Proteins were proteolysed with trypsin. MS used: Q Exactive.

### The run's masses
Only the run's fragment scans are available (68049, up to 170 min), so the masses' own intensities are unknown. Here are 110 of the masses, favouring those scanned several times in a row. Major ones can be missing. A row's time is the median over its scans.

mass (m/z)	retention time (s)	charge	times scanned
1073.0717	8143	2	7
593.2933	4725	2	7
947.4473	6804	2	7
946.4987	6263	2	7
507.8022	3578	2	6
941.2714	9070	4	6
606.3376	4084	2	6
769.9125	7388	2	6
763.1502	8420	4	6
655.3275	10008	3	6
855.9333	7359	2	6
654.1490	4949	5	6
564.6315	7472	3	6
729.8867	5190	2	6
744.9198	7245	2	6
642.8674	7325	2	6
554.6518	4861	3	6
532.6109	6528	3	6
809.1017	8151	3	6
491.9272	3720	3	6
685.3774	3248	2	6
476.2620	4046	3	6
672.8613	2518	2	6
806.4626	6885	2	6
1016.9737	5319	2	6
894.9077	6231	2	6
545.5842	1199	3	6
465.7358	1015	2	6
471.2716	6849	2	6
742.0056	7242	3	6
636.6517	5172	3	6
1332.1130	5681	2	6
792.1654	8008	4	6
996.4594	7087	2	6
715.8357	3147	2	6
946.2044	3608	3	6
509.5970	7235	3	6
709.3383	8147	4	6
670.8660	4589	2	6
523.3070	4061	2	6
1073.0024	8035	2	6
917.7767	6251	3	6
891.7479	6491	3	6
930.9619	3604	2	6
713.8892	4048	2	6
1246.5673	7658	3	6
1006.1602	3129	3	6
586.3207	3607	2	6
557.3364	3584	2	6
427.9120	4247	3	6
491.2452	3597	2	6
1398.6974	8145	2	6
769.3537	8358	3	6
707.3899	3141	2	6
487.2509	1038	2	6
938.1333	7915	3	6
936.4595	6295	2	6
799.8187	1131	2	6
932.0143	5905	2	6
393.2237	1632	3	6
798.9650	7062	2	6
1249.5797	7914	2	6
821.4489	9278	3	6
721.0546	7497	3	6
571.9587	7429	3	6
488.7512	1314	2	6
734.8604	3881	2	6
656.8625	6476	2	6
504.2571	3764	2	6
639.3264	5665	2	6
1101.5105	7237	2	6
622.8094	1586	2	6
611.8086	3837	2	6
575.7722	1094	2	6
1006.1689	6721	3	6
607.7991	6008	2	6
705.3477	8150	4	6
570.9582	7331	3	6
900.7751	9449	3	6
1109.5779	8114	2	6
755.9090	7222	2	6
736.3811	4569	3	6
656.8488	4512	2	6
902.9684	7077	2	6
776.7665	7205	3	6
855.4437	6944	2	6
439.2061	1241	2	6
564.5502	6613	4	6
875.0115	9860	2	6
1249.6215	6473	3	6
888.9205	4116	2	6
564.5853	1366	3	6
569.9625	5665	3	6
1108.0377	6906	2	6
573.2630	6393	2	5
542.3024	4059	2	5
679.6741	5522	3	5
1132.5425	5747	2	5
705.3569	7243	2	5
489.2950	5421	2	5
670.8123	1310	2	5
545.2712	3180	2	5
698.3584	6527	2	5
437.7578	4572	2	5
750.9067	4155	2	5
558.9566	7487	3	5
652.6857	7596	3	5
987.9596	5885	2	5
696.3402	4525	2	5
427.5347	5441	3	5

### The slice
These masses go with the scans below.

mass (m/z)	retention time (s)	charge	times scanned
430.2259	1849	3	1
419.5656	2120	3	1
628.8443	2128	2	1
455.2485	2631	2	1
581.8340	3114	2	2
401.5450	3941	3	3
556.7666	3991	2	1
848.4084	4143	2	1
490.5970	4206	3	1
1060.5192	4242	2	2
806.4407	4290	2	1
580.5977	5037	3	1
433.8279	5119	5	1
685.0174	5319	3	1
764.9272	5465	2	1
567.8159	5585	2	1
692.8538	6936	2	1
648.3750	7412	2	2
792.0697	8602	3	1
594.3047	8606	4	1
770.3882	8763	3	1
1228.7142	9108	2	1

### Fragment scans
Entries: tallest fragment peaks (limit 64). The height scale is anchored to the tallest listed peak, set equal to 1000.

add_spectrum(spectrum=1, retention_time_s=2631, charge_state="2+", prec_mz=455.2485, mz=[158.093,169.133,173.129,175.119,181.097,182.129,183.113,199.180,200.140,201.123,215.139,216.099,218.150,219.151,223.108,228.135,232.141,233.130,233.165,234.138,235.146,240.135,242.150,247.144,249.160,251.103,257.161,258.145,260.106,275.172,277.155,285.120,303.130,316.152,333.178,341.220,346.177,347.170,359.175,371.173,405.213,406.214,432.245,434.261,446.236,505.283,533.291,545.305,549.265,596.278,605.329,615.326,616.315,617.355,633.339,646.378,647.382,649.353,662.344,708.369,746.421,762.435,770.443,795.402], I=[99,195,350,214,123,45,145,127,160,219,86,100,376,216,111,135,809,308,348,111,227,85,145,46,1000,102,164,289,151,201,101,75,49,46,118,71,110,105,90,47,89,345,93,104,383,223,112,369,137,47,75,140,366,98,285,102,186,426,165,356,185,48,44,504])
Candidates: {"ISYVVDGR picked at isotope +1": "99%"}
Fragment annotation: y1 = 175.119, y2 = 232.141, y3 = 347.170, y4 = 446.236, y5 = 545.305, y6 = 708.369, y7 = 795.402, b2 = 201.123, y1-NH3 = 158.093, b2-H2O = 183.113, b3-H2O = 346.177, a2 = 173.129

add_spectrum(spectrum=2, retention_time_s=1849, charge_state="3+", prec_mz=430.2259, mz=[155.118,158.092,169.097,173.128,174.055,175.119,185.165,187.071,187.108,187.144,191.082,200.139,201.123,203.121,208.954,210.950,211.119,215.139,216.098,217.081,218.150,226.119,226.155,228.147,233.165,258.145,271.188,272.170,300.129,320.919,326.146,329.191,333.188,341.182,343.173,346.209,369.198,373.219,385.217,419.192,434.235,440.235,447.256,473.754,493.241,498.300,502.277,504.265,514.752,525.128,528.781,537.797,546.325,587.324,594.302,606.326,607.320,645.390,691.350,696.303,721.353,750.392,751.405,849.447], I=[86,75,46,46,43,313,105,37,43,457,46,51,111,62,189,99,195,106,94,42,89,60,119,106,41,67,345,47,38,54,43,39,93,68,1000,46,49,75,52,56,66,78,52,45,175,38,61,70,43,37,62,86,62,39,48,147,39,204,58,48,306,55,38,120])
Candidates: {"ARDPKDIGW(diox)AK": "90%"}
Fragment annotation: y2 = 218.150, y4 = 493.241, y5 = 606.326, y6 = 721.353, y7 = 849.447, y8^2+ = 473.754, b2 = 228.147, b3 = 343.173, y2-H2O = 200.139, y2-NH3 = 201.123, y3-NH3 = 419.192, b2-NH3 = 211.119, b3-NH3 = 326.146, int(DPK) = 341.182

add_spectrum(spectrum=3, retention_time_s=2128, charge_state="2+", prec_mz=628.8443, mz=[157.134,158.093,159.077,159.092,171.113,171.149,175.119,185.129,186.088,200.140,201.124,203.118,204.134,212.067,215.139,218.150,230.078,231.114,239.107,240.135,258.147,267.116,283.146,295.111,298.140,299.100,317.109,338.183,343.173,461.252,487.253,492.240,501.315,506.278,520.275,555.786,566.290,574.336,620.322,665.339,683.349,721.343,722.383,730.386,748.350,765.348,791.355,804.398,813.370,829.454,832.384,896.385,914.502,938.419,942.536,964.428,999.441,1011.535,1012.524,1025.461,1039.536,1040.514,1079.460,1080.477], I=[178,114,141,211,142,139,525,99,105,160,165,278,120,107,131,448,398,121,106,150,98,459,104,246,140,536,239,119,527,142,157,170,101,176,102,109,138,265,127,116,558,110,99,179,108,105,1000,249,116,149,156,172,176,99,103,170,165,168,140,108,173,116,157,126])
Against scan 2, the neutral mass is about 31.98 Da lighter. Shared peaks include that scan's b3 and y2. Moved by the same mass: that scan's y4 to 461.252, y5 to 574.336.
Candidates: {"ARDPKDIGWAK": "99%"}
Fragment annotation: y2 = 218.150, y4 = 461.252, y5 = 574.336, y8 = 914.502, b3 = 343.173, b6 = 683.349, b9 = 1039.536, b9^2+ = 520.275, b10^2+ = 555.786, y2-H2O = 200.140, y2-NH3 = 201.124, y9-H2O = 1011.535, b6-H2O = 665.339, precursor-NH3^2+ = 620.322, Imm-W = 159.092

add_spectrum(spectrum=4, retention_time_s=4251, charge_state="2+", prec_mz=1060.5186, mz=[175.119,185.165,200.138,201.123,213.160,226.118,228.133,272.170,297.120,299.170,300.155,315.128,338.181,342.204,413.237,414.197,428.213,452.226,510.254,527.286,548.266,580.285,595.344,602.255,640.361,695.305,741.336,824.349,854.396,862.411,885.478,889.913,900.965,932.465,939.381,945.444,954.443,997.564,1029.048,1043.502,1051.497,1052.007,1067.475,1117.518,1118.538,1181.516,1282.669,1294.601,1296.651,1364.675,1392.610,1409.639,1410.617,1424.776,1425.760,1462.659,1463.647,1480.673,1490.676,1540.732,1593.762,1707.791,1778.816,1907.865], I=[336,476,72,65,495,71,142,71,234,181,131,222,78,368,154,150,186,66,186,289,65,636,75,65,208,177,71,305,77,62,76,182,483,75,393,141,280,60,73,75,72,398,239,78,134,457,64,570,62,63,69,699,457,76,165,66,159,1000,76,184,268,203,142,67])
Candidates: no reliable match

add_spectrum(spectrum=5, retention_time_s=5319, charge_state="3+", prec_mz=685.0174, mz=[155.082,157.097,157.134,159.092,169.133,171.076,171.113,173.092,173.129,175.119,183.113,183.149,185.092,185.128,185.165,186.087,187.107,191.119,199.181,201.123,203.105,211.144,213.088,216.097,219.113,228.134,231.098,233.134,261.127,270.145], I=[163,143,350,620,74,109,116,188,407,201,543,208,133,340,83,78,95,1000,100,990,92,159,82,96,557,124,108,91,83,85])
Candidates: no reliable match

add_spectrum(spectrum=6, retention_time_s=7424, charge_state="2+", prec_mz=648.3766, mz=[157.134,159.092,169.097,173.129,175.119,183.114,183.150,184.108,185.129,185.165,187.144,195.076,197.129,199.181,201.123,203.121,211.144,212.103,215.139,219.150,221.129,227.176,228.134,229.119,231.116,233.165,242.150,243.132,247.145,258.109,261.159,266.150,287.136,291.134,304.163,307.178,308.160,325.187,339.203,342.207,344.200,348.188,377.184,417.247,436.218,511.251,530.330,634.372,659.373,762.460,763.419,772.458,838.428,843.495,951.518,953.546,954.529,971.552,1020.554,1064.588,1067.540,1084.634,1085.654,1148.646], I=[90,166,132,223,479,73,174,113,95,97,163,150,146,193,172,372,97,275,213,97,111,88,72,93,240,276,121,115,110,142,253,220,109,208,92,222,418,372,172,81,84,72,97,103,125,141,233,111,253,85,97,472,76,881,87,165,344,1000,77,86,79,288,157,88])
Candidates: {"NPLQALELIER": "99%"}
Fragment annotation: y1 = 175.119, y2 = 304.163, y3 = 417.247, y4 = 530.330, y5 = 659.373, y6 = 772.458, y7 = 843.495, y8 = 971.552, y9 = 1084.634, b2 = 212.103, b3 = 325.187, y2-NH3 = 287.136, y8-H2O = 953.546, y8-NH3 = 954.529, b2-NH3 = 195.076, b3-H2O = 307.178, b3-NH3 = 308.160, b4-NH3 = 436.218, a2 = 184.108, int(AL-CO) = 157.134, int(PL-CO) = 183.150, int(AL) = 185.129, int(LI-CO) = 199.181, int(PL) = 211.144, int(LE-CO) = 215.139, int(LI) = 227.176, int(LQ) = 242.150, int(LE) = 243.132, int(PLQ) = 339.203

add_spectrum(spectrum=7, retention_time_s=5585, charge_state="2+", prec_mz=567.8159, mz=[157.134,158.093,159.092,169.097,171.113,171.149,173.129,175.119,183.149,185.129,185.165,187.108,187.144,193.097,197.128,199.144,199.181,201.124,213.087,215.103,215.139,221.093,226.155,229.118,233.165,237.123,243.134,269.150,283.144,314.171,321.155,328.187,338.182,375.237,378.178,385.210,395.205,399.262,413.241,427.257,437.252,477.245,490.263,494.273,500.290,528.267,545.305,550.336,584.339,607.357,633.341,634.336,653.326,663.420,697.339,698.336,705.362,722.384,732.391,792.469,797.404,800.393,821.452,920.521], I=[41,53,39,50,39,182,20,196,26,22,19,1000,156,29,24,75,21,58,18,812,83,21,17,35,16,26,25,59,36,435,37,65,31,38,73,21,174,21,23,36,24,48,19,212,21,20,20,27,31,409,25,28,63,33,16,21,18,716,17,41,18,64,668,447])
Candidates: {"DVVVDIVGYR": "99%"}
Fragment annotation: y1 = 175.119, y2 = 338.182, y3 = 395.205, y4 = 494.273, y5 = 607.357, y6 = 722.384, y7 = 821.452, y8 = 920.521, b2 = 215.103, b3 = 314.171, b4 = 413.241, b5 = 528.267, y1-NH3 = 158.093, y2-NH3 = 321.155, y3-NH3 = 378.178, y4-NH3 = 477.245, y6-NH3 = 705.362, a2 = 187.108, int(VV-CO) = 171.149, int(GY-CO) = 193.097, int(VV) = 199.144, int(DI-CO) = 201.124, int(GY) = 221.093, int(DI) = 229.118, int(VDI) = 328.187, int(DIVG) = 385.210, int(VVDI) = 427.257

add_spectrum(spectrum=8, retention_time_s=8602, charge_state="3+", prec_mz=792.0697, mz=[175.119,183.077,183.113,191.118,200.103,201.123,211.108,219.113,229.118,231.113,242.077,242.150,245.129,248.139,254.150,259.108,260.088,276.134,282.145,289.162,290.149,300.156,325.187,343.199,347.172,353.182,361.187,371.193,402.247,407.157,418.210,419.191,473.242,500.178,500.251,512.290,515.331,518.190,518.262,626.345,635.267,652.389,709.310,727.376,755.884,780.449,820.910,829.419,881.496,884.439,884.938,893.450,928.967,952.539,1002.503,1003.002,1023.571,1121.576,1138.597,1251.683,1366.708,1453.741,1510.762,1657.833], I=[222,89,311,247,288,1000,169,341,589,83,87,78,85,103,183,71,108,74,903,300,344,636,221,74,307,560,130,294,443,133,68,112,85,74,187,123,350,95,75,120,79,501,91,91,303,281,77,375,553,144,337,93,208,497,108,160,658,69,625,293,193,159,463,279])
Candidates: {"EVAAFAQFGSDLDAATQHLLNR": "99%"}
Fragment annotation: y1 = 175.119, y2 = 289.162, y3 = 402.247, y4 = 515.331, y5 = 652.389, y6 = 780.449, y7 = 881.496, y8 = 952.539, y9 = 1023.571, y9^2+ = 512.290, y10 = 1138.597, y11 = 1251.683, y11^2+ = 626.345, y12 = 1366.708, y13 = 1453.741, y13^2+ = 727.376, y14 = 1510.762, y14^2+ = 755.884, y15 = 1657.833, y15^2+ = 829.419, y16^2+ = 893.450, y17^2+ = 928.967, y18^2+ = 1002.503, b2 = 229.118, b3 = 300.156, b4 = 371.193, b5 = 518.262, y10-NH3 = 1121.576, y15-NH3^2+ = 820.910, y16-H2O^2+ = 884.439, y16-NH3^2+ = 884.938, b2-H2O = 211.108, b3-H2O = 282.145, b4-H2O = 353.182, b5-H2O = 500.251, a2 = 201.123, a4 = 343.199, int(AF-CO) = 191.118, int(AQ) = 200.103, int(AF) = 219.113, int(GSD-H2O) = 242.077, int(VAA) = 242.150, int(QF-CO) = 248.139, int(GSD) = 260.088, int(QF) = 276.134, int(AAF) = 290.149, int(FAQ) = 347.172, int(AAFA) = 361.187, int(FGSD) = 407.157, int(AFAQ) = 418.210, y18^2+ isotope = 1003.002

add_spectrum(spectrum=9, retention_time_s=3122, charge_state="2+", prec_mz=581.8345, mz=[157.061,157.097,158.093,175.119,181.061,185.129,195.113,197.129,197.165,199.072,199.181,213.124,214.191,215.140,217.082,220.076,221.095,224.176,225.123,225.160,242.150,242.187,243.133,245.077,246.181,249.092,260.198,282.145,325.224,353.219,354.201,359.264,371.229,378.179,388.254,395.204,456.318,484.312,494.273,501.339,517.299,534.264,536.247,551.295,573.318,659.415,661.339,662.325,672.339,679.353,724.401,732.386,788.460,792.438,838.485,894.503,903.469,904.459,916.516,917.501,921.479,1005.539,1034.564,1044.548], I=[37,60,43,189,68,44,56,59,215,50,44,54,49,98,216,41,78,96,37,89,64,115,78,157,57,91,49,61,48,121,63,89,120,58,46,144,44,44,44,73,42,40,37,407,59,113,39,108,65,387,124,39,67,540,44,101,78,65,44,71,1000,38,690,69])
Candidates: {"KLELQGVGYR": "99%"}
Fragment annotation: y1 = 175.119, y3 = 395.204, y4 = 494.273, y5 = 551.295, y6 = 679.353, y7 = 792.438, y8 = 921.479, y9 = 1034.564, b2 = 242.187, b3 = 371.229, b4 = 484.312, y1-NH3 = 158.093, y3-NH3 = 378.179, y5-NH3 = 534.264, y6-NH3 = 662.325, y8-H2O = 903.469, y8-NH3 = 904.459, b2-H2O = 224.176, b2-NH3 = 225.160, b3-H2O = 353.219, b3-NH3 = 354.201, a2 = 214.191, a4 = 456.318, precursor-NH3^2+ = 573.318, int(GV) = 157.097, int(LE-CO) = 215.140, int(LE-H2O) = 225.123, int(LQ) = 242.150, int(LE) = 243.133

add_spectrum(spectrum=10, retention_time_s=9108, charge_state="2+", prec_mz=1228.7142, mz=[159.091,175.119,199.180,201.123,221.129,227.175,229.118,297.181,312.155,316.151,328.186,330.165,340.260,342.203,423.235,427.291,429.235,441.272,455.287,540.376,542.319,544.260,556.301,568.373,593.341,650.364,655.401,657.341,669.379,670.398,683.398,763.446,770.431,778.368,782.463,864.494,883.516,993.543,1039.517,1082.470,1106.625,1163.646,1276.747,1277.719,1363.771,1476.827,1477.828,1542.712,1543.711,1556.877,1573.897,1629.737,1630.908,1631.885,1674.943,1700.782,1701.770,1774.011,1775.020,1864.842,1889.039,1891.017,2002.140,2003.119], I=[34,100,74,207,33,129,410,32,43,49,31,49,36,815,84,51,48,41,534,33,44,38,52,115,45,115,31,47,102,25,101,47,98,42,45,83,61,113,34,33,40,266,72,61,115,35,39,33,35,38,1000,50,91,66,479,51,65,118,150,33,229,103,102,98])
Candidates: {"DILLLDVTPLSLGIETLGGIFTR": "99%"}
Fragment annotation: y1 = 175.119, y3 = 423.235, y5 = 593.341, y6 = 650.364, y7 = 763.446, y8 = 864.494, y9 = 993.543, y10 = 1106.625, y11 = 1163.646, y13 = 1363.771, y15 = 1573.897, y16 = 1674.943, y17 = 1774.011, y18 = 1889.039, y19 = 2002.140, b2 = 229.118, b3 = 342.203, b4 = 455.287, b5 = 568.373, b6 = 683.398, b7 = 782.463, b8 = 883.516, y15-NH3 = 1556.877, a2 = 201.123, a4 = 427.291, a5 = 540.376, a6 = 655.401, int(IL-CO) = 199.180, int(IL) = 227.175, int(DVT) = 316.151, int(LDV) = 328.186, int(ILL) = 340.260, int(LDVT) = 429.235, int(LLDV) = 441.272, y17 isotope = 1775.020

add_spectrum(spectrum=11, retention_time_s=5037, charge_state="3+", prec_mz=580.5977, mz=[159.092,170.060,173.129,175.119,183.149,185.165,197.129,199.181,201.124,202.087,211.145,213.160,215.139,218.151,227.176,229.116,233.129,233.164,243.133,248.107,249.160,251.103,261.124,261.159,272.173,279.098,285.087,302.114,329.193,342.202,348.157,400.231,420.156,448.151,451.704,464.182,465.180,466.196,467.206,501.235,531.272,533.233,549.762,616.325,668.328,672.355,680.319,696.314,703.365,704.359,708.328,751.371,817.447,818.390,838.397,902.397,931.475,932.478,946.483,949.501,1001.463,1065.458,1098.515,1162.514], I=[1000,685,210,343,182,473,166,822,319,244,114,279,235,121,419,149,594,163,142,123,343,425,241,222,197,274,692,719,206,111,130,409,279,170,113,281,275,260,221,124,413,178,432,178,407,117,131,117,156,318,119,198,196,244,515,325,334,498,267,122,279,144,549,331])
Candidates: {"WDYLPYSM(ox)HMAGPR": "99%"}
Fragment annotation: y1 = 175.119, y2 = 272.173, y3 = 329.193, y4 = 400.231, y5 = 531.272, y6 = 668.328, y8 = 902.397, y8^2+ = 451.704, y9 = 1065.458, y9^2+ = 533.233, y10 = 1162.514, b2 = 302.114, b3 = 465.180, y7-CH4SO = 751.371, y8-CH4SO = 838.397, y9-CH4SO = 1001.463, y9-CH4SO^2+ = 501.235, y10-CH4SO = 1098.515, int(PYS) = 348.157, Imm-W = 159.092

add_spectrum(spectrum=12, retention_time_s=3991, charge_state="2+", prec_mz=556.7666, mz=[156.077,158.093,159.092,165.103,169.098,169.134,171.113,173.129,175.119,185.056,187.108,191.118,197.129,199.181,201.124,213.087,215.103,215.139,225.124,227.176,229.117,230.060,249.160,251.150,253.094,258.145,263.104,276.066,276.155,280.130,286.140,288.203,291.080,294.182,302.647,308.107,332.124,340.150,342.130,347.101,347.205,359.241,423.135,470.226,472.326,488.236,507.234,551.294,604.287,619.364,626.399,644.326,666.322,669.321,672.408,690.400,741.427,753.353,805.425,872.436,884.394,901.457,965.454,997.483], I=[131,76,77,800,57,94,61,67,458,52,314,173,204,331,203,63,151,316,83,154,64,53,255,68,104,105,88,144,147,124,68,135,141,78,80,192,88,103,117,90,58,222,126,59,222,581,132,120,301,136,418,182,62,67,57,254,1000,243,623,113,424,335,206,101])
Candidates: {"FC(cam)DAM(ox)LAIR": "99%"}
Fragment annotation: y1 = 175.119, y2 = 288.203, y3 = 359.241, y4 = 472.326, y5 = 619.364, y6 = 690.400, y7 = 805.425, y8 = 965.454, b2 = 308.107, b3 = 423.135, y1-NH3 = 158.093, y6-CH4SO = 626.399, y7-CH4SO = 741.427, y8-CH4SO = 901.457, int(C(cam)DA) = 347.101

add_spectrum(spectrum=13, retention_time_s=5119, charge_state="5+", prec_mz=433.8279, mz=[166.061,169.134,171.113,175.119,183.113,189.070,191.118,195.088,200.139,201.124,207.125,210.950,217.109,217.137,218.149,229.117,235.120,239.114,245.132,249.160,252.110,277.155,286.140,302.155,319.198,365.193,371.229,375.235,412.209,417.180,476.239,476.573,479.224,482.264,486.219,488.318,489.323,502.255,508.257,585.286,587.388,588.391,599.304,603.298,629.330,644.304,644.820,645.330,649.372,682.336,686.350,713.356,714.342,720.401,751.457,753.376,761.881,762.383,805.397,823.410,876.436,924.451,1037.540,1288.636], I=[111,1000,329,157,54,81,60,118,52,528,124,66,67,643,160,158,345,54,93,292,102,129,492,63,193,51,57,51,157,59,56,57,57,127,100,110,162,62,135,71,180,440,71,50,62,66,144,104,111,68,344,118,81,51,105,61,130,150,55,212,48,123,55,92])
Candidates: {"IMGLDLPHGGHLTHGFYTAK": "99%"}
Fragment annotation: y2 = 218.149, y3 = 319.198, y4 = 482.264, y5 = 629.330, y6 = 686.350, y7 = 823.410, y7^2+ = 412.209, y8 = 924.451, y9 = 1037.540, y12 = 1288.636, y12^2+ = 644.820, y13^2+ = 713.356, y14^2+ = 761.881, y14^3+ = 508.257, b2 = 245.132, b3 = 302.155, y2-H2O = 200.139, y2-NH3 = 201.124, y7-H2O = 805.397, y14-NH3^2+ = 753.376, a2 = 217.137, int(HGG) = 252.110, int(GLD) = 286.140, int(GGHL) = 365.193, int(MGLD) = 417.180, int(PHGGH) = 486.219, int(PHGGHL) = 599.304, y14^2+ isotope = 762.383

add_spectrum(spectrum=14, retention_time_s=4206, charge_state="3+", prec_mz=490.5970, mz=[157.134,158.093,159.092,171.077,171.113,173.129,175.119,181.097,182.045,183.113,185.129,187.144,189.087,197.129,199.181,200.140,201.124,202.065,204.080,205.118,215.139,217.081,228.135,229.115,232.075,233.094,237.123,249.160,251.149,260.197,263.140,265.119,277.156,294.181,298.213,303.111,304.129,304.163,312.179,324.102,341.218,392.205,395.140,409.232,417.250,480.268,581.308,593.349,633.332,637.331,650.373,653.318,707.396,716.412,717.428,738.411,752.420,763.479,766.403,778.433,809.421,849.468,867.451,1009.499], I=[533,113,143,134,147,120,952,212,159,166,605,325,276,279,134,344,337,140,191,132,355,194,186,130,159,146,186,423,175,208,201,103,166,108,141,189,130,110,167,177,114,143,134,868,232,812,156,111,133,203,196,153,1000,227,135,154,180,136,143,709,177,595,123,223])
Candidates: {"LALYC(cam)AAGGIAPHR": "99%"}
Fragment annotation: y1 = 175.119, y2 = 312.179, y3 = 409.232, y3^2+ = 205.118, y4 = 480.268, y5 = 593.349, y6 = 650.373, y7 = 707.396, y8 = 778.433, y9 = 849.468, y10 = 1009.499, b2 = 185.129, b3 = 298.213, y1-NH3 = 158.093, y3-NH3 = 392.205, a2 = 157.134, int(GI) = 171.113, int(C(cam)A-CO) = 204.080, int(GGI) = 228.135, int(C(cam)A) = 232.075, int(LY-CO) = 249.160, int(LY) = 277.156, int(C(cam)AA) = 303.111, int(YC(cam)) = 324.102, int(YC(cam)A) = 395.140

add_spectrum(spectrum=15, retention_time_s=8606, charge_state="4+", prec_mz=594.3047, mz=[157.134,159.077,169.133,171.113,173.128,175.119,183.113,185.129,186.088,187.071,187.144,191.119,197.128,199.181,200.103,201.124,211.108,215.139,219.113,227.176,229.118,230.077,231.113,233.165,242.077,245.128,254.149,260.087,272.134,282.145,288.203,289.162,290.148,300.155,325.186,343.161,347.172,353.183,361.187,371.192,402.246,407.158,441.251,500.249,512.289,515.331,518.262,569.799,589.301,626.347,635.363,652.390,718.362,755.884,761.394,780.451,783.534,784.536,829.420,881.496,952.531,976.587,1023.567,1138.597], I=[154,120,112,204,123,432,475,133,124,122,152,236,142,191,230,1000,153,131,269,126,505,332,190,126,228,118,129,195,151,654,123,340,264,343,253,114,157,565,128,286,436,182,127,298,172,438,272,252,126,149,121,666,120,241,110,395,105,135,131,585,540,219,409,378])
The same neutral mass as scan 8, at another charge and at about the same time. Shared peaks include scan 8's y7, y8, y9, y9^2+, y10, y11^2+, y14^2+ and y15^2+.
Candidates: {"EVAAFAQFGSDLDAATQHLLNR": "99%"}
Fragment annotation: y1 = 175.119, y2 = 289.162, y3 = 402.246, y4 = 515.331, y5 = 652.390, y6 = 780.451, y7 = 881.496, y7^2+ = 441.251, y8 = 952.531, y9 = 1023.567, y9^2+ = 512.289, y10 = 1138.597, y10^2+ = 569.799, y11^2+ = 626.347, y14^2+ = 755.884, y15^2+ = 829.420, b2 = 229.118, b3 = 300.155, b4 = 371.192, b5 = 518.262, b6 = 589.301, y2-NH3 = 272.134, y5-NH3 = 635.363, y13-H2O^2+ = 718.362, b2-H2O = 211.108, b3-H2O = 282.145, b4-H2O = 353.183, b5-H2O = 500.249, a2 = 201.124, int(DA-CO) = 159.077, int(VA) = 171.113, int(DA) = 187.071, int(AF-CO) = 191.119, int(LL-CO) = 199.181, int(AQ) = 200.103, int(AF) = 219.113, int(LL) = 227.176, int(GSD-H2O) = 242.077, int(GSD) = 260.087, int(AAF) = 290.148, int(FAQ) = 347.172, int(AAFA) = 361.187, int(FGSD) = 407.158

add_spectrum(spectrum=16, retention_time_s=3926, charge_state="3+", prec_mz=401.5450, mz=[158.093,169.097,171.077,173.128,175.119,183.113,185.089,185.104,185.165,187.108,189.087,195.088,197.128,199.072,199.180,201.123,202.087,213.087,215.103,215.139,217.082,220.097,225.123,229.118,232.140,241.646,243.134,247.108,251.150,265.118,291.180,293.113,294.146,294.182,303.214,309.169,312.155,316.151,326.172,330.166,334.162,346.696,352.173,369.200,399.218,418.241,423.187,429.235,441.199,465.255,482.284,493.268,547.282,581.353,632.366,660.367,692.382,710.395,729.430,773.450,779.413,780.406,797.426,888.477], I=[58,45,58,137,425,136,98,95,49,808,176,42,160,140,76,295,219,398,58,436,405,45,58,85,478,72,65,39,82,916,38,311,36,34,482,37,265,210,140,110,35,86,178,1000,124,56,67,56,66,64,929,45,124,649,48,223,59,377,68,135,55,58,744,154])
Candidates: {"YELSEVIHGR": "99%"}
Fragment annotation: y1 = 175.119, y2 = 232.140, y3 = 369.200, y3^2+ = 185.104, y4 = 482.284, y4^2+ = 241.646, y5 = 581.353, y5^2+ = 291.180, y6 = 710.395, y7 = 797.426, y7^2+ = 399.218, b2 = 293.113, y1-NH3 = 158.093, y3-NH3 = 352.173, y4-NH3 = 465.255, y6-H2O = 692.382, y6-H2O^2+ = 346.696, y7-H2O = 779.413, y7-NH3 = 780.406, a2 = 265.118, int(LS-CO) = 173.128, int(LS-H2O) = 183.113, int(SE-CO) = 189.087, int(HG) = 195.088, int(SE-H2O) = 199.072, int(LS) = 201.123, int(EL-CO) = 215.139, int(SE) = 217.082, int(EL-H2O) = 225.123, int(EV) = 229.118, int(EL) = 243.134, int(IH) = 251.150, int(ELS-H2O) = 312.155, int(SEV) = 316.151, int(ELS) = 330.166, int(LSEV) = 429.235

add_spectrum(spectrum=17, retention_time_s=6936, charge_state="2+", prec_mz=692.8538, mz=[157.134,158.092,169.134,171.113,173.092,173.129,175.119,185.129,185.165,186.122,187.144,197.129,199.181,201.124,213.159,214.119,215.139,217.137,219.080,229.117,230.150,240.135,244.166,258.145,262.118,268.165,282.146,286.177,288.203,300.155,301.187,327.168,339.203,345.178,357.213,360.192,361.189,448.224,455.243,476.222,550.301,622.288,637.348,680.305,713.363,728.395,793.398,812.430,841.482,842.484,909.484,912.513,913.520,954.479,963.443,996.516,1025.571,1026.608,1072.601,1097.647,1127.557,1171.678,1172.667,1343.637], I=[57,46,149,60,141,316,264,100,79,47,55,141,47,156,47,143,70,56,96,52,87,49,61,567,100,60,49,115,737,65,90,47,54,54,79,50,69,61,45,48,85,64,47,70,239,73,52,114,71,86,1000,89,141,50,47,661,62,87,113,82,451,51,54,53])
Candidates: {"SGIMSPVYFDLR": "99%"}
Fragment annotation: y1 = 175.119, y2 = 288.203, y4 = 550.301, y5 = 713.363, y6 = 812.430, y7 = 909.484, y7^2+ = 455.243, y8 = 996.516, y9 = 1127.557, b3 = 258.145, b5 = 476.222, y1-NH3 = 158.092, b3-H2O = 240.135, a3 = 230.150, a5 = 448.224, int(PV-CO) = 169.134, int(GI) = 171.113, int(PV) = 197.129, int(DL-CO) = 201.124, int(MS) = 219.080, int(DL) = 229.117, int(PVY) = 360.192, int(PVYFD) = 622.288

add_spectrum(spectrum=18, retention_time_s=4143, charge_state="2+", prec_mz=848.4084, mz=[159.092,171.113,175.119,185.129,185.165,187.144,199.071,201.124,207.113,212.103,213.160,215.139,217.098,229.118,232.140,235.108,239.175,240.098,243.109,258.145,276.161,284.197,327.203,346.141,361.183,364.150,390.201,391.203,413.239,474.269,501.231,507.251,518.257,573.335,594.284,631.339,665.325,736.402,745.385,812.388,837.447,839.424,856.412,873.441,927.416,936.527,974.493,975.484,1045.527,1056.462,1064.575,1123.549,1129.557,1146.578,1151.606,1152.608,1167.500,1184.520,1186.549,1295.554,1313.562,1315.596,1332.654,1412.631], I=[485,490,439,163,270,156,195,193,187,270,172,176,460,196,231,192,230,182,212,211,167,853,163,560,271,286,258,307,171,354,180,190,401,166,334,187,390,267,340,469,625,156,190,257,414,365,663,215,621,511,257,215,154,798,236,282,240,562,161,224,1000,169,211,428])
Candidates: {"VALVEQEDFASGTSSR": "99%"}
Fragment annotation: y1 = 175.119, y5 = 507.251, y6 = 594.284, y7 = 665.325, y8 = 812.388, y9 = 927.416, y10 = 1056.462, y11 = 1184.520, y12 = 1313.562, y13 = 1412.631, b2 = 171.113, b3 = 284.197, y11-NH3 = 1167.500, y12-H2O = 1295.554, int(ALVE) = 413.239

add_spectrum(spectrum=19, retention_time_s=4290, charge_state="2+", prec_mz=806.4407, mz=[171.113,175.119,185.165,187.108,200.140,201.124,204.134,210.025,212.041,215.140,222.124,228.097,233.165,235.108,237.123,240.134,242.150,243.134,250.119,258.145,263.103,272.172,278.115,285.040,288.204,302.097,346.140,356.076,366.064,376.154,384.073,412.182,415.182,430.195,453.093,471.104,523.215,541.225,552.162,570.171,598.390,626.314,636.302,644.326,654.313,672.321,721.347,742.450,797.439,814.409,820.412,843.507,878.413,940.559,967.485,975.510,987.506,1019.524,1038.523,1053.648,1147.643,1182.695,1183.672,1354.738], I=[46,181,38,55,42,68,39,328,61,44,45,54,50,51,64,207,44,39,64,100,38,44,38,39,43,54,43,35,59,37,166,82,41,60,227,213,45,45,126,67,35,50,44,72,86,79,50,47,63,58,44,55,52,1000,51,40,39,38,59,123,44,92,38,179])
Candidates: {"EKGDELPTGANIVIR": "99%"}
Fragment annotation: y1 = 175.119, y2 = 288.204, y8 = 843.507, y9 = 940.559, y10 = 1053.648, y11 = 1182.695, y13 = 1354.738, b2 = 258.145, b4 = 430.195, b6 = 672.321, b2-H2O = 240.134, b4-H2O = 412.182, b5-H2O = 541.225, b6-H2O = 654.313, a6 = 644.326, precursor-H2O^2+ = 797.439, int(EL-CO) = 215.140, int(EL) = 243.134, int(GDE) = 302.097, int(GDEL) = 415.182

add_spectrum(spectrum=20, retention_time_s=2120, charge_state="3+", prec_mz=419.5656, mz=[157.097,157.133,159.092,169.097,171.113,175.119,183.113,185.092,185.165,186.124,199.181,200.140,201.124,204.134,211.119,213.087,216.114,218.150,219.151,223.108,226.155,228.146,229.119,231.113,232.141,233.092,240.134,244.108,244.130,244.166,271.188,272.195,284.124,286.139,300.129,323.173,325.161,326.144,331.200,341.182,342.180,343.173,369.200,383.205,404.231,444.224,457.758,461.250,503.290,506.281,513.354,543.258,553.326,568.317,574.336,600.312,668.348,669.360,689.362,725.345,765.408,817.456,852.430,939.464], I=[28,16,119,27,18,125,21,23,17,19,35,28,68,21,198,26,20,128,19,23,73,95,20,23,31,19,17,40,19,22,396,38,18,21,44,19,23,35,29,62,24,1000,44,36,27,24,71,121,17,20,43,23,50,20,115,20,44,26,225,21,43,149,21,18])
Same neutral mass as scan 3, in a different charge state and at about the same time. The peaks in common include that scan's b3, y2, y4 and y5.
Candidates: {"ARDPKDIGWAK": "99%"}
Fragment annotation: y2 = 218.150, y3 = 404.231, y4 = 461.250, y5 = 574.336, y6 = 689.362, y7 = 817.456, y8^2+ = 457.758, b2 = 228.146, b3 = 343.173, b5 = 568.317, b6^2+ = 342.180, y2-H2O = 200.140, y2-NH3 = 201.124, y4-NH3 = 444.224, b2-NH3 = 211.119, b3-H2O = 325.161, b3-NH3 = 326.144, int(IG) = 171.113, int(DP-CO) = 185.092, int(DP) = 213.087, int(GW-CO) = 216.114, int(PK) = 226.155, int(DI) = 229.119, int(GW) = 244.108, int(KD) = 244.130, int(DIG) = 286.139, int(DPK) = 341.182, Imm-W = 159.092

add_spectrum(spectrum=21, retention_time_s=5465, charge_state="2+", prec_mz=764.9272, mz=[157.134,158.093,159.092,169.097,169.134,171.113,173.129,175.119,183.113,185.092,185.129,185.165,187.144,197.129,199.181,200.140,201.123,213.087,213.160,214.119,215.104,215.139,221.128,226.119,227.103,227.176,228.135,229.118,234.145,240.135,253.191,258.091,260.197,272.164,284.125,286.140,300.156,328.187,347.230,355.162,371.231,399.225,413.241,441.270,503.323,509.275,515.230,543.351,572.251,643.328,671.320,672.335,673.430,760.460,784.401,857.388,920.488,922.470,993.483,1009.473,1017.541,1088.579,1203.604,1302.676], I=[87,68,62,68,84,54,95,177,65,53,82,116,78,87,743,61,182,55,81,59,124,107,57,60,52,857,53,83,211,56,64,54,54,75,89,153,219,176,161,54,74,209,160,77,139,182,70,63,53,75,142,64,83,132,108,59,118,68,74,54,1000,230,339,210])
Candidates: {"VLLDAPC(cam)SGLGVLSK": "50%", "VLLDAPC(cam)SGLGVISK": "50%"}
Fragment annotation under the best match: y2 = 234.145, y3 = 347.230, y5 = 503.323, y7 = 673.430, y8 = 760.460, y9 = 920.488, y10 = 1017.541, y10^2+ = 509.275, y11 = 1088.579, y12 = 1203.604, b2 = 213.160, b4 = 441.270, a2 = 185.165, int(GLG) = 228.135, int(DAP) = 284.125, int(LDA) = 300.156, int(LLDA) = 413.241, int(PC(cam)SGL) = 515.230, int(PC(cam)SGLG) = 572.251

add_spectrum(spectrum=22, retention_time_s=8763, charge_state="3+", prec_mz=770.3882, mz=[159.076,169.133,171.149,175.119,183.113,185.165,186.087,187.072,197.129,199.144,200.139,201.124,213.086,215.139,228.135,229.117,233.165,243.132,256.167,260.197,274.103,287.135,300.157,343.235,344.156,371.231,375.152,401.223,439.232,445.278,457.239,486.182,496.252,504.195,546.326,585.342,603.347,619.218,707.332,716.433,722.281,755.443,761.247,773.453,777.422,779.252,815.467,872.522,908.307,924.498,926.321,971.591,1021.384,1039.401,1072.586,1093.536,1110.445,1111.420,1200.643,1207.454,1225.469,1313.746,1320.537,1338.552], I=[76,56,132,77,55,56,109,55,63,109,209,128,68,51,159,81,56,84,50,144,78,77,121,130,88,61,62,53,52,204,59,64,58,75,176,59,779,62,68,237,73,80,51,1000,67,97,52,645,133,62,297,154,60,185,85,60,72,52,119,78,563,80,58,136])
Candidates: {"SGETEDC(cam)FIADLVVGLGTGQIK": "99%"}
Fragment annotation: y2 = 260.197, y4 = 445.278, y5 = 546.326, y6 = 603.347, y7 = 716.433, y8 = 773.453, y9 = 872.522, y10 = 971.591, b3 = 274.103, b4 = 375.152, b5 = 504.195, b6 = 619.218, b7 = 779.252, b8 = 926.321, b9 = 1039.401, b10 = 1110.445, b11 = 1225.469, b12 = 1338.552, y3-NH3 = 371.231, y6-H2O = 585.342, y8-H2O = 755.443, b5-H2O = 486.182, b7-H2O = 761.247, b8-H2O = 908.307, b11-H2O = 1207.454, b12-H2O = 1320.537, int(GT) = 159.076, int(VV-CO) = 171.149, int(GQ) = 186.087, int(GE) = 187.072, int(VV) = 199.144, int(DL-CO) = 201.124, int(GLG) = 228.135, int(DL) = 229.117, int(VVG) = 256.167, int(TGQ) = 287.135, int(IAD) = 300.157, int(GTGQ) = 344.156

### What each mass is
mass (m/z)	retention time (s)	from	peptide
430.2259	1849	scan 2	ARDPKDIGW(diox)AK
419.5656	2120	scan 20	ARDPKDIGWAK
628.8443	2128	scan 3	ARDPKDIGWAK
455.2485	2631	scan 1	ISYVVDGR picked at isotope +1
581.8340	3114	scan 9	KLELQGVGYR
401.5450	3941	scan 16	YELSEVIHGR
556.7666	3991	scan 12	FC(cam)DAM(ox)LAIR
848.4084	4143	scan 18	VALVEQEDFASGTSSR
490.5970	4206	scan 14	LALYC(cam)AAGGIAPHR
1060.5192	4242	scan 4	unknown
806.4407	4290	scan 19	EKGDELPTGANIVIR
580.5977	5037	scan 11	WDYLPYSM(ox)HMAGPR
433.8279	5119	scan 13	IMGLDLPHGGHLTHGFYTAK
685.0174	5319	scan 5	unknown
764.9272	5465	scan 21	VLLDAPC(cam)SGLGVLSK (I or L uncertain)
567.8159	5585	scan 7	DVVVDIVGYR
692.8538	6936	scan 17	SGIMSPVYFDLR
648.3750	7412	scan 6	NPLQALELIER
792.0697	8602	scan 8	EVAAFAQFGSDLDAATQHLLNR
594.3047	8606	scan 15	EVAAFAQFGSDLDAATQHLLNR
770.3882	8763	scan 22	SGETEDC(cam)FIADLVVGLGTGQIK
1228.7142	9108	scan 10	DILLLDVTPLSLGIETLGGIFTR